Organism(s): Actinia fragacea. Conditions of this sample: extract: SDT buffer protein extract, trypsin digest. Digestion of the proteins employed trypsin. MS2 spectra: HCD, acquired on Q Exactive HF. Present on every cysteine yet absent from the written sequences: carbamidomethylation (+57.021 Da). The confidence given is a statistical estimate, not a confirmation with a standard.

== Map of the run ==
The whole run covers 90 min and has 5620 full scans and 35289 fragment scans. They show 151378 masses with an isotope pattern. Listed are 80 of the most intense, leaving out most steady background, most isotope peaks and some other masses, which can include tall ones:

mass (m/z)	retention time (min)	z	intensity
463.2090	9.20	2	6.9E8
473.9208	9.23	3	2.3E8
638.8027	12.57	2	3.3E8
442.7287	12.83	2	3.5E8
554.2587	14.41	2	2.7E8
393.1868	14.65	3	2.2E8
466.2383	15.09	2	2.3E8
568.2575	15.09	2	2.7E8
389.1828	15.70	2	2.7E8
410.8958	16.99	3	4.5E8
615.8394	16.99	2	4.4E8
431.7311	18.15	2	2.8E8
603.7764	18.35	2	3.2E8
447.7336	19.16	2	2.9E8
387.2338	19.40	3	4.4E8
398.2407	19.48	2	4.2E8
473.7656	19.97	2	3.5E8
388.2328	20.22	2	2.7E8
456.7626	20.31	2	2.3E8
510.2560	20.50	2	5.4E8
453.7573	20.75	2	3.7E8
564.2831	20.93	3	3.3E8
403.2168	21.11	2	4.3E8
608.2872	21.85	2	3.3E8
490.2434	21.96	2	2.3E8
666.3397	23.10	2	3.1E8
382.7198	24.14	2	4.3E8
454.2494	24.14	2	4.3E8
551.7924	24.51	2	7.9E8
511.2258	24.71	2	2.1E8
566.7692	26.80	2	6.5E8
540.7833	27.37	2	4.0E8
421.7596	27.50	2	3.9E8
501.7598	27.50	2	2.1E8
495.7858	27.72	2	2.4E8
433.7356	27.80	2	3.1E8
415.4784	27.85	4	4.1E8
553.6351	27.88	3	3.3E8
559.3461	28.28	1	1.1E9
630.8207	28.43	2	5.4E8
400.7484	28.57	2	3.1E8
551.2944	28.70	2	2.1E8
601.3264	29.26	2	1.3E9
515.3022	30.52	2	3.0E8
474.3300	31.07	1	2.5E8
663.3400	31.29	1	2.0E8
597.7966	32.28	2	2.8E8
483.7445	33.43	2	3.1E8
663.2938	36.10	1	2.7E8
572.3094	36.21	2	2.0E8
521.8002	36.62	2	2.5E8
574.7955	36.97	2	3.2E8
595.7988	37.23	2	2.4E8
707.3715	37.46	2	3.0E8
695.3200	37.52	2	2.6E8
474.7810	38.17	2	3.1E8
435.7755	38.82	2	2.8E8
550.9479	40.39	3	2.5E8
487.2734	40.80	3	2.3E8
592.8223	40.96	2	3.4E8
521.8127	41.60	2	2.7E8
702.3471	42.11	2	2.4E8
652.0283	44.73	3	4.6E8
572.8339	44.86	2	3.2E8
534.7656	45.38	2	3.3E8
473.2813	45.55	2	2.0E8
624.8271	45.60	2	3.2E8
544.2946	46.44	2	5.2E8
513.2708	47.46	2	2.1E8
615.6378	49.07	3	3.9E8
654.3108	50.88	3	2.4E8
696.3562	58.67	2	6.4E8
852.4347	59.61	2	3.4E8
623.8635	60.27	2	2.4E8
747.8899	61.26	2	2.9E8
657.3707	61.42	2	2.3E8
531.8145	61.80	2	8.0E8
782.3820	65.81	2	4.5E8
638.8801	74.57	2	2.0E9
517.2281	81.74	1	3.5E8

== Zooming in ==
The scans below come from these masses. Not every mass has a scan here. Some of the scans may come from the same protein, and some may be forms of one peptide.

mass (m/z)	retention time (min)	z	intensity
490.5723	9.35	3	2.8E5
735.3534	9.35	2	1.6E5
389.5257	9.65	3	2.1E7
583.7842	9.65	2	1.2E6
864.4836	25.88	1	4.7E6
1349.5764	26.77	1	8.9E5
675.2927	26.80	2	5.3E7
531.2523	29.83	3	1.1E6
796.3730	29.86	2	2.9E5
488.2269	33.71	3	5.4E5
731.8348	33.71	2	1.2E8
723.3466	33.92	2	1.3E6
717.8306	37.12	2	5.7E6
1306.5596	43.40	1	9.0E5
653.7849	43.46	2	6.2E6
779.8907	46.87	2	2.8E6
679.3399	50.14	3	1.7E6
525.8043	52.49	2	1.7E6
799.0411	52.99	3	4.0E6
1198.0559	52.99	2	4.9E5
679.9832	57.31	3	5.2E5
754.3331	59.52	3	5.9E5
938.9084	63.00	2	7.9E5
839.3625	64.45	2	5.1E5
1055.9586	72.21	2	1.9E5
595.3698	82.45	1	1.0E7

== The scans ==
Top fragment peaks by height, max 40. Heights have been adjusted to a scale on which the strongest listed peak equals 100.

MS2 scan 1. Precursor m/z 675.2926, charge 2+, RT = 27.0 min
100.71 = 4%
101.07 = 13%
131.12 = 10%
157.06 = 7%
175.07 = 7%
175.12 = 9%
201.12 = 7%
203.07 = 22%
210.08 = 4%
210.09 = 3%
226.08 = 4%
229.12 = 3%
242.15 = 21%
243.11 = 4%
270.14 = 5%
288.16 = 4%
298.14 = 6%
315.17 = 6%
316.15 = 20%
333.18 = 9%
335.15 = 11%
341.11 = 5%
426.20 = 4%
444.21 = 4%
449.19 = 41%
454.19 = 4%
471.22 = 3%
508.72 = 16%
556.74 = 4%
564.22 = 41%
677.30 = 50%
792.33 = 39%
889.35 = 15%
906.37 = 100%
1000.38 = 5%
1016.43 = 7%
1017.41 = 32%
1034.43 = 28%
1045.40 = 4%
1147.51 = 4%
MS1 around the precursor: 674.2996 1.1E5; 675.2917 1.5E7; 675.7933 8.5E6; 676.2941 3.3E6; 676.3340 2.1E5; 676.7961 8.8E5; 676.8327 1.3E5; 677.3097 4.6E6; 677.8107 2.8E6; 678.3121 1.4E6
Peak annotations:
ion	m/z
y1 +R	175.12
y2 +C	335.15
y3 +N	449.19
y4 +D	564.22
y5 +L	677.30
y6 +D	792.33
y7 +N	906.37
y8 +Q	1034.43
y9 +L	1147.51
b2 +SD	203.07
b3 +L	316.15
b4 +Q	444.21
y7-NH3	889.35
y8-H2O	1016.43
y8-NH3	1017.41
y8-H2O^2	508.72
b3-H2O	298.14
b4-H2O	426.20
a2	175.07
a3	288.16
int DL-CO	201.12
int DL	229.12
int LQ	242.15
int QN	243.11
int DLQN	471.22
immonium Q	101.07
Peptide call: SDLQNDLDNCR (99%)
Protein: Major antigen-like (LOC116302485, A0A6P8ILG1, Actinia tenebrosa)

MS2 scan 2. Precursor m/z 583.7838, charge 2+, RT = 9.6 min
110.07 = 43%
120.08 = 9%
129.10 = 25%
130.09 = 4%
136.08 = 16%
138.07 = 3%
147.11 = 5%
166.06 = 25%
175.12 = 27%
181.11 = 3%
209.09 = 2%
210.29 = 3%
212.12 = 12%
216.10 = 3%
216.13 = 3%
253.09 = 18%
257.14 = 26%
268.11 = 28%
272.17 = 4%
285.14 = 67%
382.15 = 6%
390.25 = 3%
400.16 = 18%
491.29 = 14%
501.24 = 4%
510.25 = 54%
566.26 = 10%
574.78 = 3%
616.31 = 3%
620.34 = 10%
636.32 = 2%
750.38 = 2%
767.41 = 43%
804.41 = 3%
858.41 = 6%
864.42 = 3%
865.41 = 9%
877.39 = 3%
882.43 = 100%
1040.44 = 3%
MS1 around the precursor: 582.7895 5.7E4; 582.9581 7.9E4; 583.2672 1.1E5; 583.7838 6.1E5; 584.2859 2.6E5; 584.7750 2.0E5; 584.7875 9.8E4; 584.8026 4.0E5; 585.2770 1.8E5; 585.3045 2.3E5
Peak annotations:
ion	m/z
y1 +R	175.12
y3 +SK	390.25
y4 +T	491.29
y5 +E	620.34
y6 +F	767.41
y7 +D	882.43
y8^2 +H	510.25
b2 +FH	285.14
b3 +D	400.16
y6-NH3	750.38
y7-H2O	864.42
y7-NH3	865.41
y8-H2O^2	501.24
b3-H2O	382.15
a2	257.14
prec-H2O^2	574.78
int SK	216.13
int HD	253.09
immonium H	110.07
immonium F	120.08
Peptide call: FHDFETSKR (99%)
Protein: Major antigen-like (LOC116302485, A0A6P8ILG1, Actinia tenebrosa)

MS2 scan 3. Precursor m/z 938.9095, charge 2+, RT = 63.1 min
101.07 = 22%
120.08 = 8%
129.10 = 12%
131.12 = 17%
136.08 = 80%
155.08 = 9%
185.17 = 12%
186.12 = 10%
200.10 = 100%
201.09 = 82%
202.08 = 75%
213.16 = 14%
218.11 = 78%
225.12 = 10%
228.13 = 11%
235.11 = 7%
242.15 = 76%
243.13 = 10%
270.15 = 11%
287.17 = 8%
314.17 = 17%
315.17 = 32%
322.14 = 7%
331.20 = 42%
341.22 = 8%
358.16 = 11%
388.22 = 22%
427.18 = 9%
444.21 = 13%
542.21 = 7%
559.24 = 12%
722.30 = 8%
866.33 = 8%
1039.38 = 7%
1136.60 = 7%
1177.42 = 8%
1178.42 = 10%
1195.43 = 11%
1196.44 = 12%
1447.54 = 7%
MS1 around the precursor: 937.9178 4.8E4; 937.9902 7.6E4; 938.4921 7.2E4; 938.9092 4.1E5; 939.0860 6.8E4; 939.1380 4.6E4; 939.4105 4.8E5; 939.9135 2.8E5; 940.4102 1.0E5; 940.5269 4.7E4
Peak annotations:
ion	m/z
y2 +QA	218.11
y3 +L	331.20
b2 +SN	202.08
b3 +I	315.17
b4 +E	444.21
b5 +D	559.24
b6 +Y	722.30
b9 +DDS	1039.38
b13	1447.54
y2-H2O	200.10
y2-NH3	201.09
y3-NH3	314.17
b4-NH3	427.18
b5-NH3	542.21
b11-H2O	1195.43
a3	287.17
int VL-CO	185.17
int VL	213.16
int IE-H2O	225.12
int NI	228.13
int YA	235.11
int LQ	242.15
int IE	243.13
int SYA	322.14
int VLQ	341.22
int IED	358.16
immonium Q	101.07
immonium Y	136.08
b11-H2O M+1	1196.44
Peptide call: SNIEDYDDSSSYAVLQA (99%)
Protein: Major antigen-like (LOC116302485, A0A6P8ILG1, Actinia tenebrosa)

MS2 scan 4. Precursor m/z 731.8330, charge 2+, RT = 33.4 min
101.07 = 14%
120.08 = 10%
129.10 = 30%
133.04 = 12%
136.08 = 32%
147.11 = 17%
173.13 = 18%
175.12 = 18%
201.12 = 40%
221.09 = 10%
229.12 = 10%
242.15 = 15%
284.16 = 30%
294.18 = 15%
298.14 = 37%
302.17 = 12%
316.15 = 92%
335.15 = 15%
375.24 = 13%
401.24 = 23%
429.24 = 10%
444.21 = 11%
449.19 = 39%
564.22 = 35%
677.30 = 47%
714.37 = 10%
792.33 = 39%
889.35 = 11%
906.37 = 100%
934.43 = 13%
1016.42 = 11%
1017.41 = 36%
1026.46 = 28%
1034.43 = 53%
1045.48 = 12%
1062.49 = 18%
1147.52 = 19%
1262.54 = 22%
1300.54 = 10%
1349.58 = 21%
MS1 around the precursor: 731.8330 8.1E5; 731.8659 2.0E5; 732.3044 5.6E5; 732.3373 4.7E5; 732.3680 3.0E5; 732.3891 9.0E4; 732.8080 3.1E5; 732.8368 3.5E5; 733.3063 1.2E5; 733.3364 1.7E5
Relative to scan 1, the neutral mass is about 113.08 Da heavier. Shared peaks include scan 1's y2, y3, y4, y5, y6, y7, y8 and y9. Moved by the same mass: that scan's b2 to 316.15 (b3 here), b3 to 429.24 (b4 here).
Peak annotations:
ion	m/z
y1 +R	175.12
y2 +C	335.15
y3 +N	449.19
y4 +D	564.22
y5 +L	677.30
y6 +D	792.33
y7 +N	906.37
y8 +Q	1034.43
y9 +L	1147.52
y10 +D	1262.54
y11 +S	1349.58
b2 +IS	201.12
b3 +D	316.15
b4 +L	429.24
y7-NH3	889.35
y8-H2O	1016.42
y8-NH3	1017.41
b3-H2O	298.14
a2	173.13
a4	401.24
int DL	229.12
int LQ	242.15
int SDLQ	444.21
immonium Q	101.07
immonium C(cam)	133.04
Peptide call: ISDLQNDLDNCR (99%)
Protein: Major antigen-like (LOC116302485, A0A6P8ILG1, Actinia tenebrosa)

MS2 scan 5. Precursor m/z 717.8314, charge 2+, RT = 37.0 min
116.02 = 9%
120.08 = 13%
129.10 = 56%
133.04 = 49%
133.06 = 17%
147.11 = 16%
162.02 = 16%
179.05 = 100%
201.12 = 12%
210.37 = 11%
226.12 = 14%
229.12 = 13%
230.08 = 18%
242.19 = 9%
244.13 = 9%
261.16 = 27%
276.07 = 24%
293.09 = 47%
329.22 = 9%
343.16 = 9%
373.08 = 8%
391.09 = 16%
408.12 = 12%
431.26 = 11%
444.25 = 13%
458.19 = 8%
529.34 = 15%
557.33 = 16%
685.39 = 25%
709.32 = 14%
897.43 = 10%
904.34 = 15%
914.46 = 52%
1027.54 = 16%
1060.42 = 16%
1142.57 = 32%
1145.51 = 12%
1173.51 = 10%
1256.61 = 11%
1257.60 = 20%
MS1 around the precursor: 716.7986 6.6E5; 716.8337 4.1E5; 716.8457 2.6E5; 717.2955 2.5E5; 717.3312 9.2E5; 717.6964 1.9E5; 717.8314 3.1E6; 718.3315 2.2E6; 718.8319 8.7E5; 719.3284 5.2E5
Peak annotations:
ion	m/z
y1 +C	179.05
y2 +N	293.09
y3 +D	408.12
b2 +KI	242.19
b3 +S	329.22
b4 +D	444.25
b5 +L	557.33
b6 +Q	685.39
b8 +ND	914.46
b9 +L	1027.54
b10 +D	1142.57
b11 +N	1256.61
y2-NH3	276.07
y3-NH3	391.09
b8-NH3	897.43
a5	529.34
prec-NH3^2	709.32
int IS	201.12
int DL	229.12
int ND	230.08
int NDL	343.16
int NDLD	458.19
immonium C(cam)	133.04
Peptide call: KISDLQNDLDNC (99%)
Protein: Major antigen-like (LOC116302485, A0A6P8ILG1, Actinia tenebrosa)

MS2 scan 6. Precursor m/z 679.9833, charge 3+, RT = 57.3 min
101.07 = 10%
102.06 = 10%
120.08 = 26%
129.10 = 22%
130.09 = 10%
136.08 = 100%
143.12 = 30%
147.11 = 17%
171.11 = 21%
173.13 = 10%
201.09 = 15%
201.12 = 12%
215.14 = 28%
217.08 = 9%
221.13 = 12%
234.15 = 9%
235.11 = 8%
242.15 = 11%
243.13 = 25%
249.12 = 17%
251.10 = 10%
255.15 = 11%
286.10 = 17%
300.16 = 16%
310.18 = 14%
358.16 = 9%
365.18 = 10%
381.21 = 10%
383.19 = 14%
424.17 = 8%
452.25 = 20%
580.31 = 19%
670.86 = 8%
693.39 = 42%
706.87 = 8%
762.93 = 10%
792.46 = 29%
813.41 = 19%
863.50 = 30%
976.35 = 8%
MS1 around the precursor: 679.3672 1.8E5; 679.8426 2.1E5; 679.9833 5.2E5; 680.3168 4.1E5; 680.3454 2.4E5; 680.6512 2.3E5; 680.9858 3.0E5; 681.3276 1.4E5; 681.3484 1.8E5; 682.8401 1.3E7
Peak annotations:
ion	m/z
y1 +K	147.11
y2 +Y	310.18
y3 +A	381.21
y4 +A	452.25
y5 +Q	580.31
y6 +L	693.39
y7 +V	792.46
y8 +A	863.50
b2 +IE	243.13
b3 +D	358.16
y1-H2O	129.10
y1-NH3	130.09
a2	215.14
int AV-CO	143.12
int AV	171.11
int YA	235.11
int LQ	242.15
int SY	251.10
immonium Q	101.07
immonium E	102.06
immonium Y	136.08
Peptide call: IEDYDDSSSYAVLQAAYK (99%)
Protein: Major antigen-like (LOC116302485, A0A6P8ILG1, Actinia tenebrosa)

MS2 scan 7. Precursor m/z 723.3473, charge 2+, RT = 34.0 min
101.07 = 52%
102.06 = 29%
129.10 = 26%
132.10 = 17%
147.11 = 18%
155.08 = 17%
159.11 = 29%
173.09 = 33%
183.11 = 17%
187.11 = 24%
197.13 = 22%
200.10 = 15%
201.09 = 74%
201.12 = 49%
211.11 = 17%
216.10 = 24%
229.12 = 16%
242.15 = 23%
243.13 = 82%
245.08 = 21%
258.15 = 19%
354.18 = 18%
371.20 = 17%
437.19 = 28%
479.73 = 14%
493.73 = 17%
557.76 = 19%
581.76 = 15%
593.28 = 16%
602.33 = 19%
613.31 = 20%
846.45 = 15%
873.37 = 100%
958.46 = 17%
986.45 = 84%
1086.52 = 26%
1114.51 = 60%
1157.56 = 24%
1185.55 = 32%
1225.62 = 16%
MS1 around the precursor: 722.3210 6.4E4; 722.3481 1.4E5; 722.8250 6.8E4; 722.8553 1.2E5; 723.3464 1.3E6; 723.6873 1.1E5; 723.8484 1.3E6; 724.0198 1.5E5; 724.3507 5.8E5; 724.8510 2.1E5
Peak annotations:
ion	m/z
y1 +L	132.10
b2 +SQ	216.10
b7	873.37
b7^2	437.19
b8 +L	986.45
b8^2	493.73
b9 +Q	1114.51
b9^2	557.76
b10 +A	1185.55
b10^2	593.28
y2-H2O	243.13
a8	958.46
a9	1086.52
a10	1157.56
int AE-CO	173.09
int QA	200.10
int AE	201.09
int LQ	242.15
immonium Q	101.07
immonium E	102.06
Peptide call: SQERENELQAEL (99%)
Protein: Major antigen-like (LOC116302485, A0A6P8ILG1, Actinia tenebrosa)

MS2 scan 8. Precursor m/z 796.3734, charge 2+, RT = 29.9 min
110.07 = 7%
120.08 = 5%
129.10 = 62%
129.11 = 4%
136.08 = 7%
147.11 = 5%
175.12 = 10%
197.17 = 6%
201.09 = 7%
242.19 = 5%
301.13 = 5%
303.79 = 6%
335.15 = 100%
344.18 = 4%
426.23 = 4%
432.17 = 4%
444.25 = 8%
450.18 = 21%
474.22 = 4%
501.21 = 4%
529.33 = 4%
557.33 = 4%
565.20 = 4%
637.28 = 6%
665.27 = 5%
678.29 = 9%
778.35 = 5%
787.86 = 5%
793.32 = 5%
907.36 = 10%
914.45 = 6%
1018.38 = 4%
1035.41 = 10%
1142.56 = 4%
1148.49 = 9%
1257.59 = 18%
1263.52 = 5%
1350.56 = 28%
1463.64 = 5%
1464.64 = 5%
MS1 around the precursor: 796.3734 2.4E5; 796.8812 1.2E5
Relative to scan 5, the neutral mass is about 157.08 Da heavier. Recurring here: scan 5's b2, b4, b5, b8 and b10. Moved by the same mass: that scan's y2 to 450.18 (y3 here), y3 to 565.20 (y4 here).
Peak annotations:
ion	m/z
y1 +R	175.12
y2 +C	335.15
y3 +N[+0.9840]	450.18
y4 +D	565.20
y5 +L	678.29
y6 +D	793.32
y7 +N	907.36
y8 +Q	1035.41
y9 +L	1148.49
y10 +D	1263.52
y11 +S	1350.56
y12 +I	1463.64
b2 +KI	242.19
b4 +SD	444.25
b5 +L	557.33
b8 +QND	914.45
b10 +LD	1142.56
b11 +N[+0.9840]	1257.59
y3-H2O	432.17
y8-NH3	1018.38
b4-H2O	426.23
a5	529.33
prec-NH3^2	787.86
y12 M+1	1464.64
Peptide call: KISDLQNDLDN[+0.9840]CR (99%)
Protein: Major antigen-like (LOC116302485, A0A6P8ILG1, Actinia tenebrosa)

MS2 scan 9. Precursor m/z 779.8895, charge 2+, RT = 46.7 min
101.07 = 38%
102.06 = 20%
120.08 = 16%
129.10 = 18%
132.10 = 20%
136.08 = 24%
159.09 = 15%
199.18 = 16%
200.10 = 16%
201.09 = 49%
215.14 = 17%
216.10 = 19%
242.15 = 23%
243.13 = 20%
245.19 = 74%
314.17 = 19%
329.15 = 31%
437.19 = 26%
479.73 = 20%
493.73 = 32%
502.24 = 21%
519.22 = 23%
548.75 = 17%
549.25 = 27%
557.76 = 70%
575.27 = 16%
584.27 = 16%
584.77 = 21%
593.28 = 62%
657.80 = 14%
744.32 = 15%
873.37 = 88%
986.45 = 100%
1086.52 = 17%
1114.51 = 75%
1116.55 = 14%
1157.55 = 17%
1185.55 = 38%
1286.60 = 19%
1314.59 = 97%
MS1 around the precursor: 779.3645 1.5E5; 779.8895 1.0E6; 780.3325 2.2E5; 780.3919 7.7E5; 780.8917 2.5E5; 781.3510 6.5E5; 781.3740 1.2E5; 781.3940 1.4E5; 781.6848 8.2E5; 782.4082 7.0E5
Relative to scan 7, this peptide measures about 113.08 Da heavier. Recurring here: that scan's b7^2, b8, b8^2, b9, b9^2, b10, b10^2 and y1.
Peak annotations:
ion	m/z
y1 +L	132.10
y2 +L	245.19
b2 +SQ	216.10
b6	744.32
b7 +E	873.37
b7^2	437.19
b8 +L	986.45
b8^2	493.73
b9 +Q	1114.51
b9^2	557.76
b10 +A	1185.55
b10^2	593.28
b11 +E	1314.59
b11^2	657.80
b9-H2O^2	548.75
b9-NH3^2	549.25
b10-H2O^2	584.27
b10-NH3^2	584.77
a9	1086.52
a10	1157.55
a11	1286.60
int QA	200.10
int AE	201.09
int EL-CO	215.14
int LQ	242.15
int EL	243.13
int AEL	314.17
int QAE	329.15
immonium Q	101.07
immonium E	102.06
Peptide call: SQERENELQAELL (99%)
Protein: Major antigen-like (LOC116302485, A0A6P8ILG1, Actinia tenebrosa)

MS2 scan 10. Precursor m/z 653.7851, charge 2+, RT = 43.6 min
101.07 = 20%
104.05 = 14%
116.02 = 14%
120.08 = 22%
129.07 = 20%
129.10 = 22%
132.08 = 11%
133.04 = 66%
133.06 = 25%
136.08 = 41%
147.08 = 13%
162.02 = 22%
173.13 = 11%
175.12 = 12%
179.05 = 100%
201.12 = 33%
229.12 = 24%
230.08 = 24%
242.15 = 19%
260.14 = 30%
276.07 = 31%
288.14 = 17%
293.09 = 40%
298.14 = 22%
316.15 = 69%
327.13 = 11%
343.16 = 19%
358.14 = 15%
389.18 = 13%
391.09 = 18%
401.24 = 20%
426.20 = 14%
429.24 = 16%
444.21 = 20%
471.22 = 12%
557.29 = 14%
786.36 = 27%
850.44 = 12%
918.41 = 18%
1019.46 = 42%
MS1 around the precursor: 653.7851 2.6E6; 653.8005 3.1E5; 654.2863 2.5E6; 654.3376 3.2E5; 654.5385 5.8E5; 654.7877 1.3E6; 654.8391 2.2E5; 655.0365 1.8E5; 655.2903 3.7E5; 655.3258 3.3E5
Compared with scan 5, this peptide measures about 128.09 Da lighter. Shared peaks include that scan's y1 and y2. Moved by the same mass: that scan's b3 to 201.12 (b2 here), b4 to 316.15 (b3 here), b5 to 429.24 (b4 here), b6 to 557.29 (b5 here), b8 to 786.36 (b7 here).
Peak annotations:
ion	m/z
y1 +C	179.05
y2 +N	293.09
b2 +IS	201.12
b3 +D	316.15
b4 +L	429.24
b5 +Q	557.29
b7 +ND	786.36
y2-NH3	276.07
y3-NH3	391.09
b3-H2O	298.14
a2	173.13
a4	401.24
int NDL	343.16
int QND	358.14
int SDLQ	444.21
int DLQN	471.22
immonium Q	101.07
immonium C(cam)	133.04
Peptide call: ISDLQNDLDNC (99%)
Protein: Major antigen-like (LOC116302485, A0A6P8ILG1, Actinia tenebrosa)

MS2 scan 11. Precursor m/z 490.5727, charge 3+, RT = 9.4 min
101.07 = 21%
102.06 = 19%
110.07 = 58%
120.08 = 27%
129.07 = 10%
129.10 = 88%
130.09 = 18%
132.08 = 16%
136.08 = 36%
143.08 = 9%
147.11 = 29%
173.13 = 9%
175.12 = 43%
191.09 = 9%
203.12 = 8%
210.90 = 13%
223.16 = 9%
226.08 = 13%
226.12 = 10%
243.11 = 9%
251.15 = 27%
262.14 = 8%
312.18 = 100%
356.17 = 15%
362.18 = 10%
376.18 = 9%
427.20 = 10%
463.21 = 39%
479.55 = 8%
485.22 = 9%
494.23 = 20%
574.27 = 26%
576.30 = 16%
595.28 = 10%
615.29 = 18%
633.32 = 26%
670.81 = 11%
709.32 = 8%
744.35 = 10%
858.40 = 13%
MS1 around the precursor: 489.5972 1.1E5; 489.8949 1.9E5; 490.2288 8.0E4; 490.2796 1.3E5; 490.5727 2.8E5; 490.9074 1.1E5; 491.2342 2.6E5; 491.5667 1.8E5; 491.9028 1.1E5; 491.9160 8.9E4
Peak annotations:
ion	m/z
y1 +K	147.11
y2 +D	262.14
y3 +N	376.18
y4 +S	463.21
y5 +L	576.30
y6 +G	633.32
b2 +HL	251.15
b4 +EN	494.23
b5 +T	595.28
b6 +N	709.32
y1-H2O	129.10
y1-NH3	130.09
y7-NH3	744.35
y8-NH3	858.40
b3-H2O	362.18
a2	223.16
immonium Q	101.07
immonium E	102.06
immonium H	110.07
Peptide call: HLENTNQGLSNDK (99%)
Protein: Major antigen-like (LOC116302485, A0A6P8ILG1, Actinia tenebrosa)

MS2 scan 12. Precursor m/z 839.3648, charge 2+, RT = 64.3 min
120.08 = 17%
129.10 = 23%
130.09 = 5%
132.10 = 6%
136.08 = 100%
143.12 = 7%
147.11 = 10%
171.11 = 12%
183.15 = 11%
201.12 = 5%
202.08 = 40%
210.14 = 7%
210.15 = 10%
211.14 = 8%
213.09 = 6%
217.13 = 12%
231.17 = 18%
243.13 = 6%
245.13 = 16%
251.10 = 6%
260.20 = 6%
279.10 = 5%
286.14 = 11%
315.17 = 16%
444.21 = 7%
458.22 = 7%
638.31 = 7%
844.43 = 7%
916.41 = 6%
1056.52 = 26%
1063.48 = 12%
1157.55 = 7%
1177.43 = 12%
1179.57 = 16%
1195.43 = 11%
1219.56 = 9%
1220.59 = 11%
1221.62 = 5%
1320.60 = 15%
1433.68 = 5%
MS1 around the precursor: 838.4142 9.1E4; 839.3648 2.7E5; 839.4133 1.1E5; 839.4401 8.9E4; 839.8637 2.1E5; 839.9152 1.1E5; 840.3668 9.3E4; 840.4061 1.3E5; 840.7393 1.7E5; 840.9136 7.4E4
Against scan 3, this peptide measures about 199.09 Da lighter. Shared peaks include that scan's b2, b3 and b4.
Peak annotations:
ion	m/z
y1 +L	132.10
y2 +V	231.17
b2 +SN	202.08
b3 +I	315.17
b4 +E	444.21
b11-H2O	1195.43
immonium Y	136.08
Peptide call: SNIEDYDDSSSYAVL (80%)
Protein: Major antigen-like (LOC116302485, A0A6P8ILG1, Actinia tenebrosa), if the peptide is right

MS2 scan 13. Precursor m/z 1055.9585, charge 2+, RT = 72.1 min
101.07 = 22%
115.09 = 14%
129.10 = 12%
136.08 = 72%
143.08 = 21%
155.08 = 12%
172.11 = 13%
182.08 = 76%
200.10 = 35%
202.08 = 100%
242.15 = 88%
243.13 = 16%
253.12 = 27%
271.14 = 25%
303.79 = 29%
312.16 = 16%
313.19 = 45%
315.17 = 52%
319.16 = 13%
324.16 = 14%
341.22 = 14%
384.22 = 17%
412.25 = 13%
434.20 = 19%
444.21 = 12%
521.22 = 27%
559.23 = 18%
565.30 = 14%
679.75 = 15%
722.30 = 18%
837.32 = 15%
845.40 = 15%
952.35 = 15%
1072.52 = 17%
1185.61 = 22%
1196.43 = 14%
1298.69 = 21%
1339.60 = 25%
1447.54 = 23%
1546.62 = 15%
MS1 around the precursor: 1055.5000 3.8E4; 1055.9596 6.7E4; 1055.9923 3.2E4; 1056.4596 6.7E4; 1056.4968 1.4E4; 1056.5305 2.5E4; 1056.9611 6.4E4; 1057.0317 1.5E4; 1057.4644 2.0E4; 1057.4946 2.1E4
Compared with scan 3, the neutral mass is about 234.10 Da heavier. The peaks in common include that scan's b2, b3, b4, b5, b6 and b13. Shifted by that mass: that scan's y3 to 565.30 (y5 here).
Peak annotations:
ion	m/z
y1 +Y	182.08
y2 +A	253.12
y3 +A	324.16
y5 +LQ	565.30
y10	1072.52
b2 +SN	202.08
b3 +I	315.17
b4 +E	444.21
b5 +D	559.23
b6 +Y	722.30
b7 +D	837.32
b8 +D	952.35
b13	1447.54
b14 +V	1546.62
y4-H2O	434.20
b11-NH3	1196.43
int AA-CO	115.09
int AA	143.08
int QA-CO	172.11
int QA	200.10
int LQ	242.15
int IE	243.13
int QAA	271.14
int LQA	313.19
int VLQ	341.22
int LQAA	384.22
int AVLQ	412.25
int IEDY	521.22
immonium Q	101.07
immonium Y	136.08
Peptide call: SNIEDYDDSSSYAVLQAAY (99%)
Protein: Major antigen-like (LOC116302485, A0A6P8ILG1, Actinia tenebrosa)

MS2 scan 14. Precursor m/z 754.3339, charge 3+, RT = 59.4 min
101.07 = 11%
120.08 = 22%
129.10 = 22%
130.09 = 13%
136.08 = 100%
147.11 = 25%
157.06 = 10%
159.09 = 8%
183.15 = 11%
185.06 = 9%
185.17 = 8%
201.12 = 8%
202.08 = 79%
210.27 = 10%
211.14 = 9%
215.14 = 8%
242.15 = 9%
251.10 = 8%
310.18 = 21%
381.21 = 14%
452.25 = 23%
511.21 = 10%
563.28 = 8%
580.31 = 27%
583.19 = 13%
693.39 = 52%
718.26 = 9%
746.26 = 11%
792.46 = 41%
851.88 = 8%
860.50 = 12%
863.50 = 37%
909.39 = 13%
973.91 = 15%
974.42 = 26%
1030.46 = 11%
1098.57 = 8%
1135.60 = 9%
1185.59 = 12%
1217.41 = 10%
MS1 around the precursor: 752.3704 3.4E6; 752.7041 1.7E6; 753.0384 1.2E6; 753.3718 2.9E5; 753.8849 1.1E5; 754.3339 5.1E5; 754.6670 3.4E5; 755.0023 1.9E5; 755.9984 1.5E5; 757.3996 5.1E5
Compared with scan 6, this peptide measures about 223.05 Da heavier. The peaks in common include scan 6's y1, y2, y3, y4, y5, y6, y7 and y8.
Peak annotations:
ion	m/z
y1 +K	147.11
y2 +Y	310.18
y3 +A	381.21
y4 +A	452.25
y5 +Q	580.31
y6 +L	693.39
y7 +V	792.46
y8 +A	863.50
y15^2	851.88
y16^2 +D	909.39
y17^2 +E	973.91
y18^2 +I	1030.46
b2 +SN	202.08
y1-H2O	129.10
y1-NH3	130.09
y5-NH3	563.28
b2-NH3	185.06
b11-H2O	1217.41
int LQ	242.15
int SY	251.10
immonium Q	101.07
immonium Y	136.08
y17^2 M+1	974.42
Peptide call: SNIEDYDDSSSYAVLQAAYK with a sodium ion in place of a proton (+21.982 Da) (unlocalised) (90%)
Protein: Major antigen-like (LOC116302485, A0A6P8ILG1, Actinia tenebrosa)

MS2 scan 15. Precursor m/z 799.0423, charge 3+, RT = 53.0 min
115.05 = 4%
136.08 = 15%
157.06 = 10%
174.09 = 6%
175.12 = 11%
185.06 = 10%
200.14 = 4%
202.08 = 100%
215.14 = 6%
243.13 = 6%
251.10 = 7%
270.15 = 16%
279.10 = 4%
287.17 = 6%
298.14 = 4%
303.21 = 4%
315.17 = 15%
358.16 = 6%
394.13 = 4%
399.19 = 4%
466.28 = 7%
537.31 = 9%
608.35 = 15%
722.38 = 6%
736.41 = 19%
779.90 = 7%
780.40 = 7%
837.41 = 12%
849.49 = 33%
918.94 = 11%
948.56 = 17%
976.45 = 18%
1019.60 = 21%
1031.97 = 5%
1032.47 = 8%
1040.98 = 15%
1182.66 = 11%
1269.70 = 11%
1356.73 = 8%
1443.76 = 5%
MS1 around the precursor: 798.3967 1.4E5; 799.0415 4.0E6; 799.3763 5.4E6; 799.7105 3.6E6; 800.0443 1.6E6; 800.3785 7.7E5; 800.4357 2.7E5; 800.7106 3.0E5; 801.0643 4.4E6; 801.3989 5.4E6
Relative to scan 13, the neutral mass is about 284.20 Da heavier. The peaks in common include scan 13's b2 and b3. Moved by the same mass: that scan's y1 to 466.28 (y3 here), y2 to 537.31 (y4 here), y3 to 608.35 (y5 here), y5 to 849.49 (y7 here), y10 to 1356.73 (y12 here).
Peak annotations:
ion	m/z
y1 +R	175.12
y2 +K	303.21
y3 +Y	466.28
y4 +A	537.31
y5 +A	608.35
y6 +Q	736.41
y7 +L	849.49
y8 +V	948.56
y9 +A	1019.60
y10 +Y	1182.66
y11 +S	1269.70
y12 +S	1356.73
y13 +S	1443.76
y13^2	722.38
y14^2 +D	779.90
y15^2 +D	837.41
y16^2 +Y	918.94
y17^2 +D	976.45
y18^2 +E	1040.98
b2 +SN	202.08
b3 +I	315.17
y18-H2O^2	1031.97
y18-NH3^2	1032.47
b2-NH3	185.06
b3-NH3	298.14
a2	174.09
a3	287.17
int IE-CO	215.14
int IE	243.13
int SY	251.10
int DY	279.10
int IED	358.16
int DYD	394.13
immonium Y	136.08
y14^2 M+1	780.40
Peptide call: SNIEDYDDSSSYAVLQAAYKR (99%)
Protein: Major antigen-like (LOC116302485, A0A6P8ILG1, Actinia tenebrosa)

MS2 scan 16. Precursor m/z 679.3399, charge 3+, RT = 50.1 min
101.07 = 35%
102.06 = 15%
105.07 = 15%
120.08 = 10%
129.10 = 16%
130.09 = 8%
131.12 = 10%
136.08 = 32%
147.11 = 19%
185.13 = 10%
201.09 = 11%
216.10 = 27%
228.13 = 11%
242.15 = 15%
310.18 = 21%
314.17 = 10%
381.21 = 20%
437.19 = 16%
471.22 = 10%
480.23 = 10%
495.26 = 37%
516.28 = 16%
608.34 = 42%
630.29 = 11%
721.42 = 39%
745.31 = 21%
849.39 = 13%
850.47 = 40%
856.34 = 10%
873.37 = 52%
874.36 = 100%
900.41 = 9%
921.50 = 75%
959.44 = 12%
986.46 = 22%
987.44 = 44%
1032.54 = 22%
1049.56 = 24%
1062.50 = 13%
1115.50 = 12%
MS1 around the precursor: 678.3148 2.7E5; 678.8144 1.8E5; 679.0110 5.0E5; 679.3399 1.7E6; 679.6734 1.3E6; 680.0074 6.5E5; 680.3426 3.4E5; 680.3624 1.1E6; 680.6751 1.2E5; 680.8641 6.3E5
Peak annotations:
ion	m/z
y1 +K	147.11
y2 +Y	310.18
y3 +A	381.21
y4 +N	495.26
y5 +L	608.34
y6 +L	721.42
y7 +E	850.47
y8 +A	921.50
y9 +Q	1049.56
b2 +SQ	216.10
b5 +ERE	630.29
b6 +N[+0.9840]	745.31
b7 +E	874.36
b8 +L	987.44
b9 +Q	1115.50
y1-H2O	129.10
y1-NH3	130.09
y9-NH3	1032.54
y9-H2O^2	516.28
b7-H2O	856.34
a8	959.44
int AE	201.09
int LN	228.13
int LQ	242.15
int AEL	314.17
immonium Q	101.07
immonium E	102.06
immonium Y	136.08
Peptide call: SQEREN[+0.9840]ELQAELLNAYK (95%)
Protein: Major antigen-like (LOC116302485, A0A6P8ILG1, Actinia tenebrosa)

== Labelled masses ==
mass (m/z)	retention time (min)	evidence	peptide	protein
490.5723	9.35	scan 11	HLENTNQGLSNDK	Major antigen-like (A0A6P8ILG1)
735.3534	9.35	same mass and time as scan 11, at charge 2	HLENTNQGLSNDK	Major antigen-like (A0A6P8ILG1)
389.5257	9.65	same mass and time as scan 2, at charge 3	FHDFETSKR	Major antigen-like (A0A6P8ILG1)
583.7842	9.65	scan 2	FHDFETSKR	Major antigen-like (A0A6P8ILG1)
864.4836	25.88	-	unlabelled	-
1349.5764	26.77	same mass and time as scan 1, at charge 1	SDLQNDLDNCR	Major antigen-like (A0A6P8ILG1)
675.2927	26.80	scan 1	SDLQNDLDNCR	Major antigen-like (A0A6P8ILG1)
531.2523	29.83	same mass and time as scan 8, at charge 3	KISDLQNDLDN[+0.9840]CR	Major antigen-like (A0A6P8ILG1)
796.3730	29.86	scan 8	KISDLQNDLDN[+0.9840]CR	Major antigen-like (A0A6P8ILG1)
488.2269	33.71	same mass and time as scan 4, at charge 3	ISDLQNDLDNCR	Major antigen-like (A0A6P8ILG1)
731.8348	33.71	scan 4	ISDLQNDLDNCR	Major antigen-like (A0A6P8ILG1)
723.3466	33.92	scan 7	SQERENELQAEL	Major antigen-like (A0A6P8ILG1)
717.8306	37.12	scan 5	KISDLQNDLDNC	Major antigen-like (A0A6P8ILG1)
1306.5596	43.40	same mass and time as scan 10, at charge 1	ISDLQNDLDNC	Major antigen-like (A0A6P8ILG1)
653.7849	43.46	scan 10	ISDLQNDLDNC	Major antigen-like (A0A6P8ILG1)
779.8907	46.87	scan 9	SQERENELQAELL	Major antigen-like (A0A6P8ILG1)
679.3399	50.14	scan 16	SQEREN[+0.9840]ELQAELLNAYK	Major antigen-like (A0A6P8ILG1)
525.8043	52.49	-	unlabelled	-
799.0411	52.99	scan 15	SNIEDYDDSSSYAVLQAAYKR	Major antigen-like (A0A6P8ILG1)
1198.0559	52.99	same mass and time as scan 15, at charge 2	SNIEDYDDSSSYAVLQAAYKR	Major antigen-like (A0A6P8ILG1)
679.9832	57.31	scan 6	IEDYDDSSSYAVLQAAYK	Major antigen-like (A0A6P8ILG1)
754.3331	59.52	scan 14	SNIEDYDDSSSYAVLQAAYK and a sodium ion in place of a proton (+21.982 Da), position not fixed by the fragments	Major antigen-like (A0A6P8ILG1)
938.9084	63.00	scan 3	SNIEDYDDSSSYAVLQA	Major antigen-like (A0A6P8ILG1)
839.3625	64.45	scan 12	SNIEDYDDSSSYAVL (uncertain)	Major antigen-like (A0A6P8ILG1), if the peptide is right
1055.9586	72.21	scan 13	SNIEDYDDSSSYAVLQAAY	Major antigen-like (A0A6P8ILG1)
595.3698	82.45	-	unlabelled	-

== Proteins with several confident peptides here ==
- Scans 1, 2, 3, 4, 5, 6, 7, 8, 9, 10, 11, 13, 14, 15 and 16: 15 peptides of Major antigen-like (LOC116302485, A0A6P8ILG1, Actinia tenebrosa). These scans cover residues 2463-2475, 2479-2500 and 2530-2567 of its 2835 residues. Scan 12 may belong here too.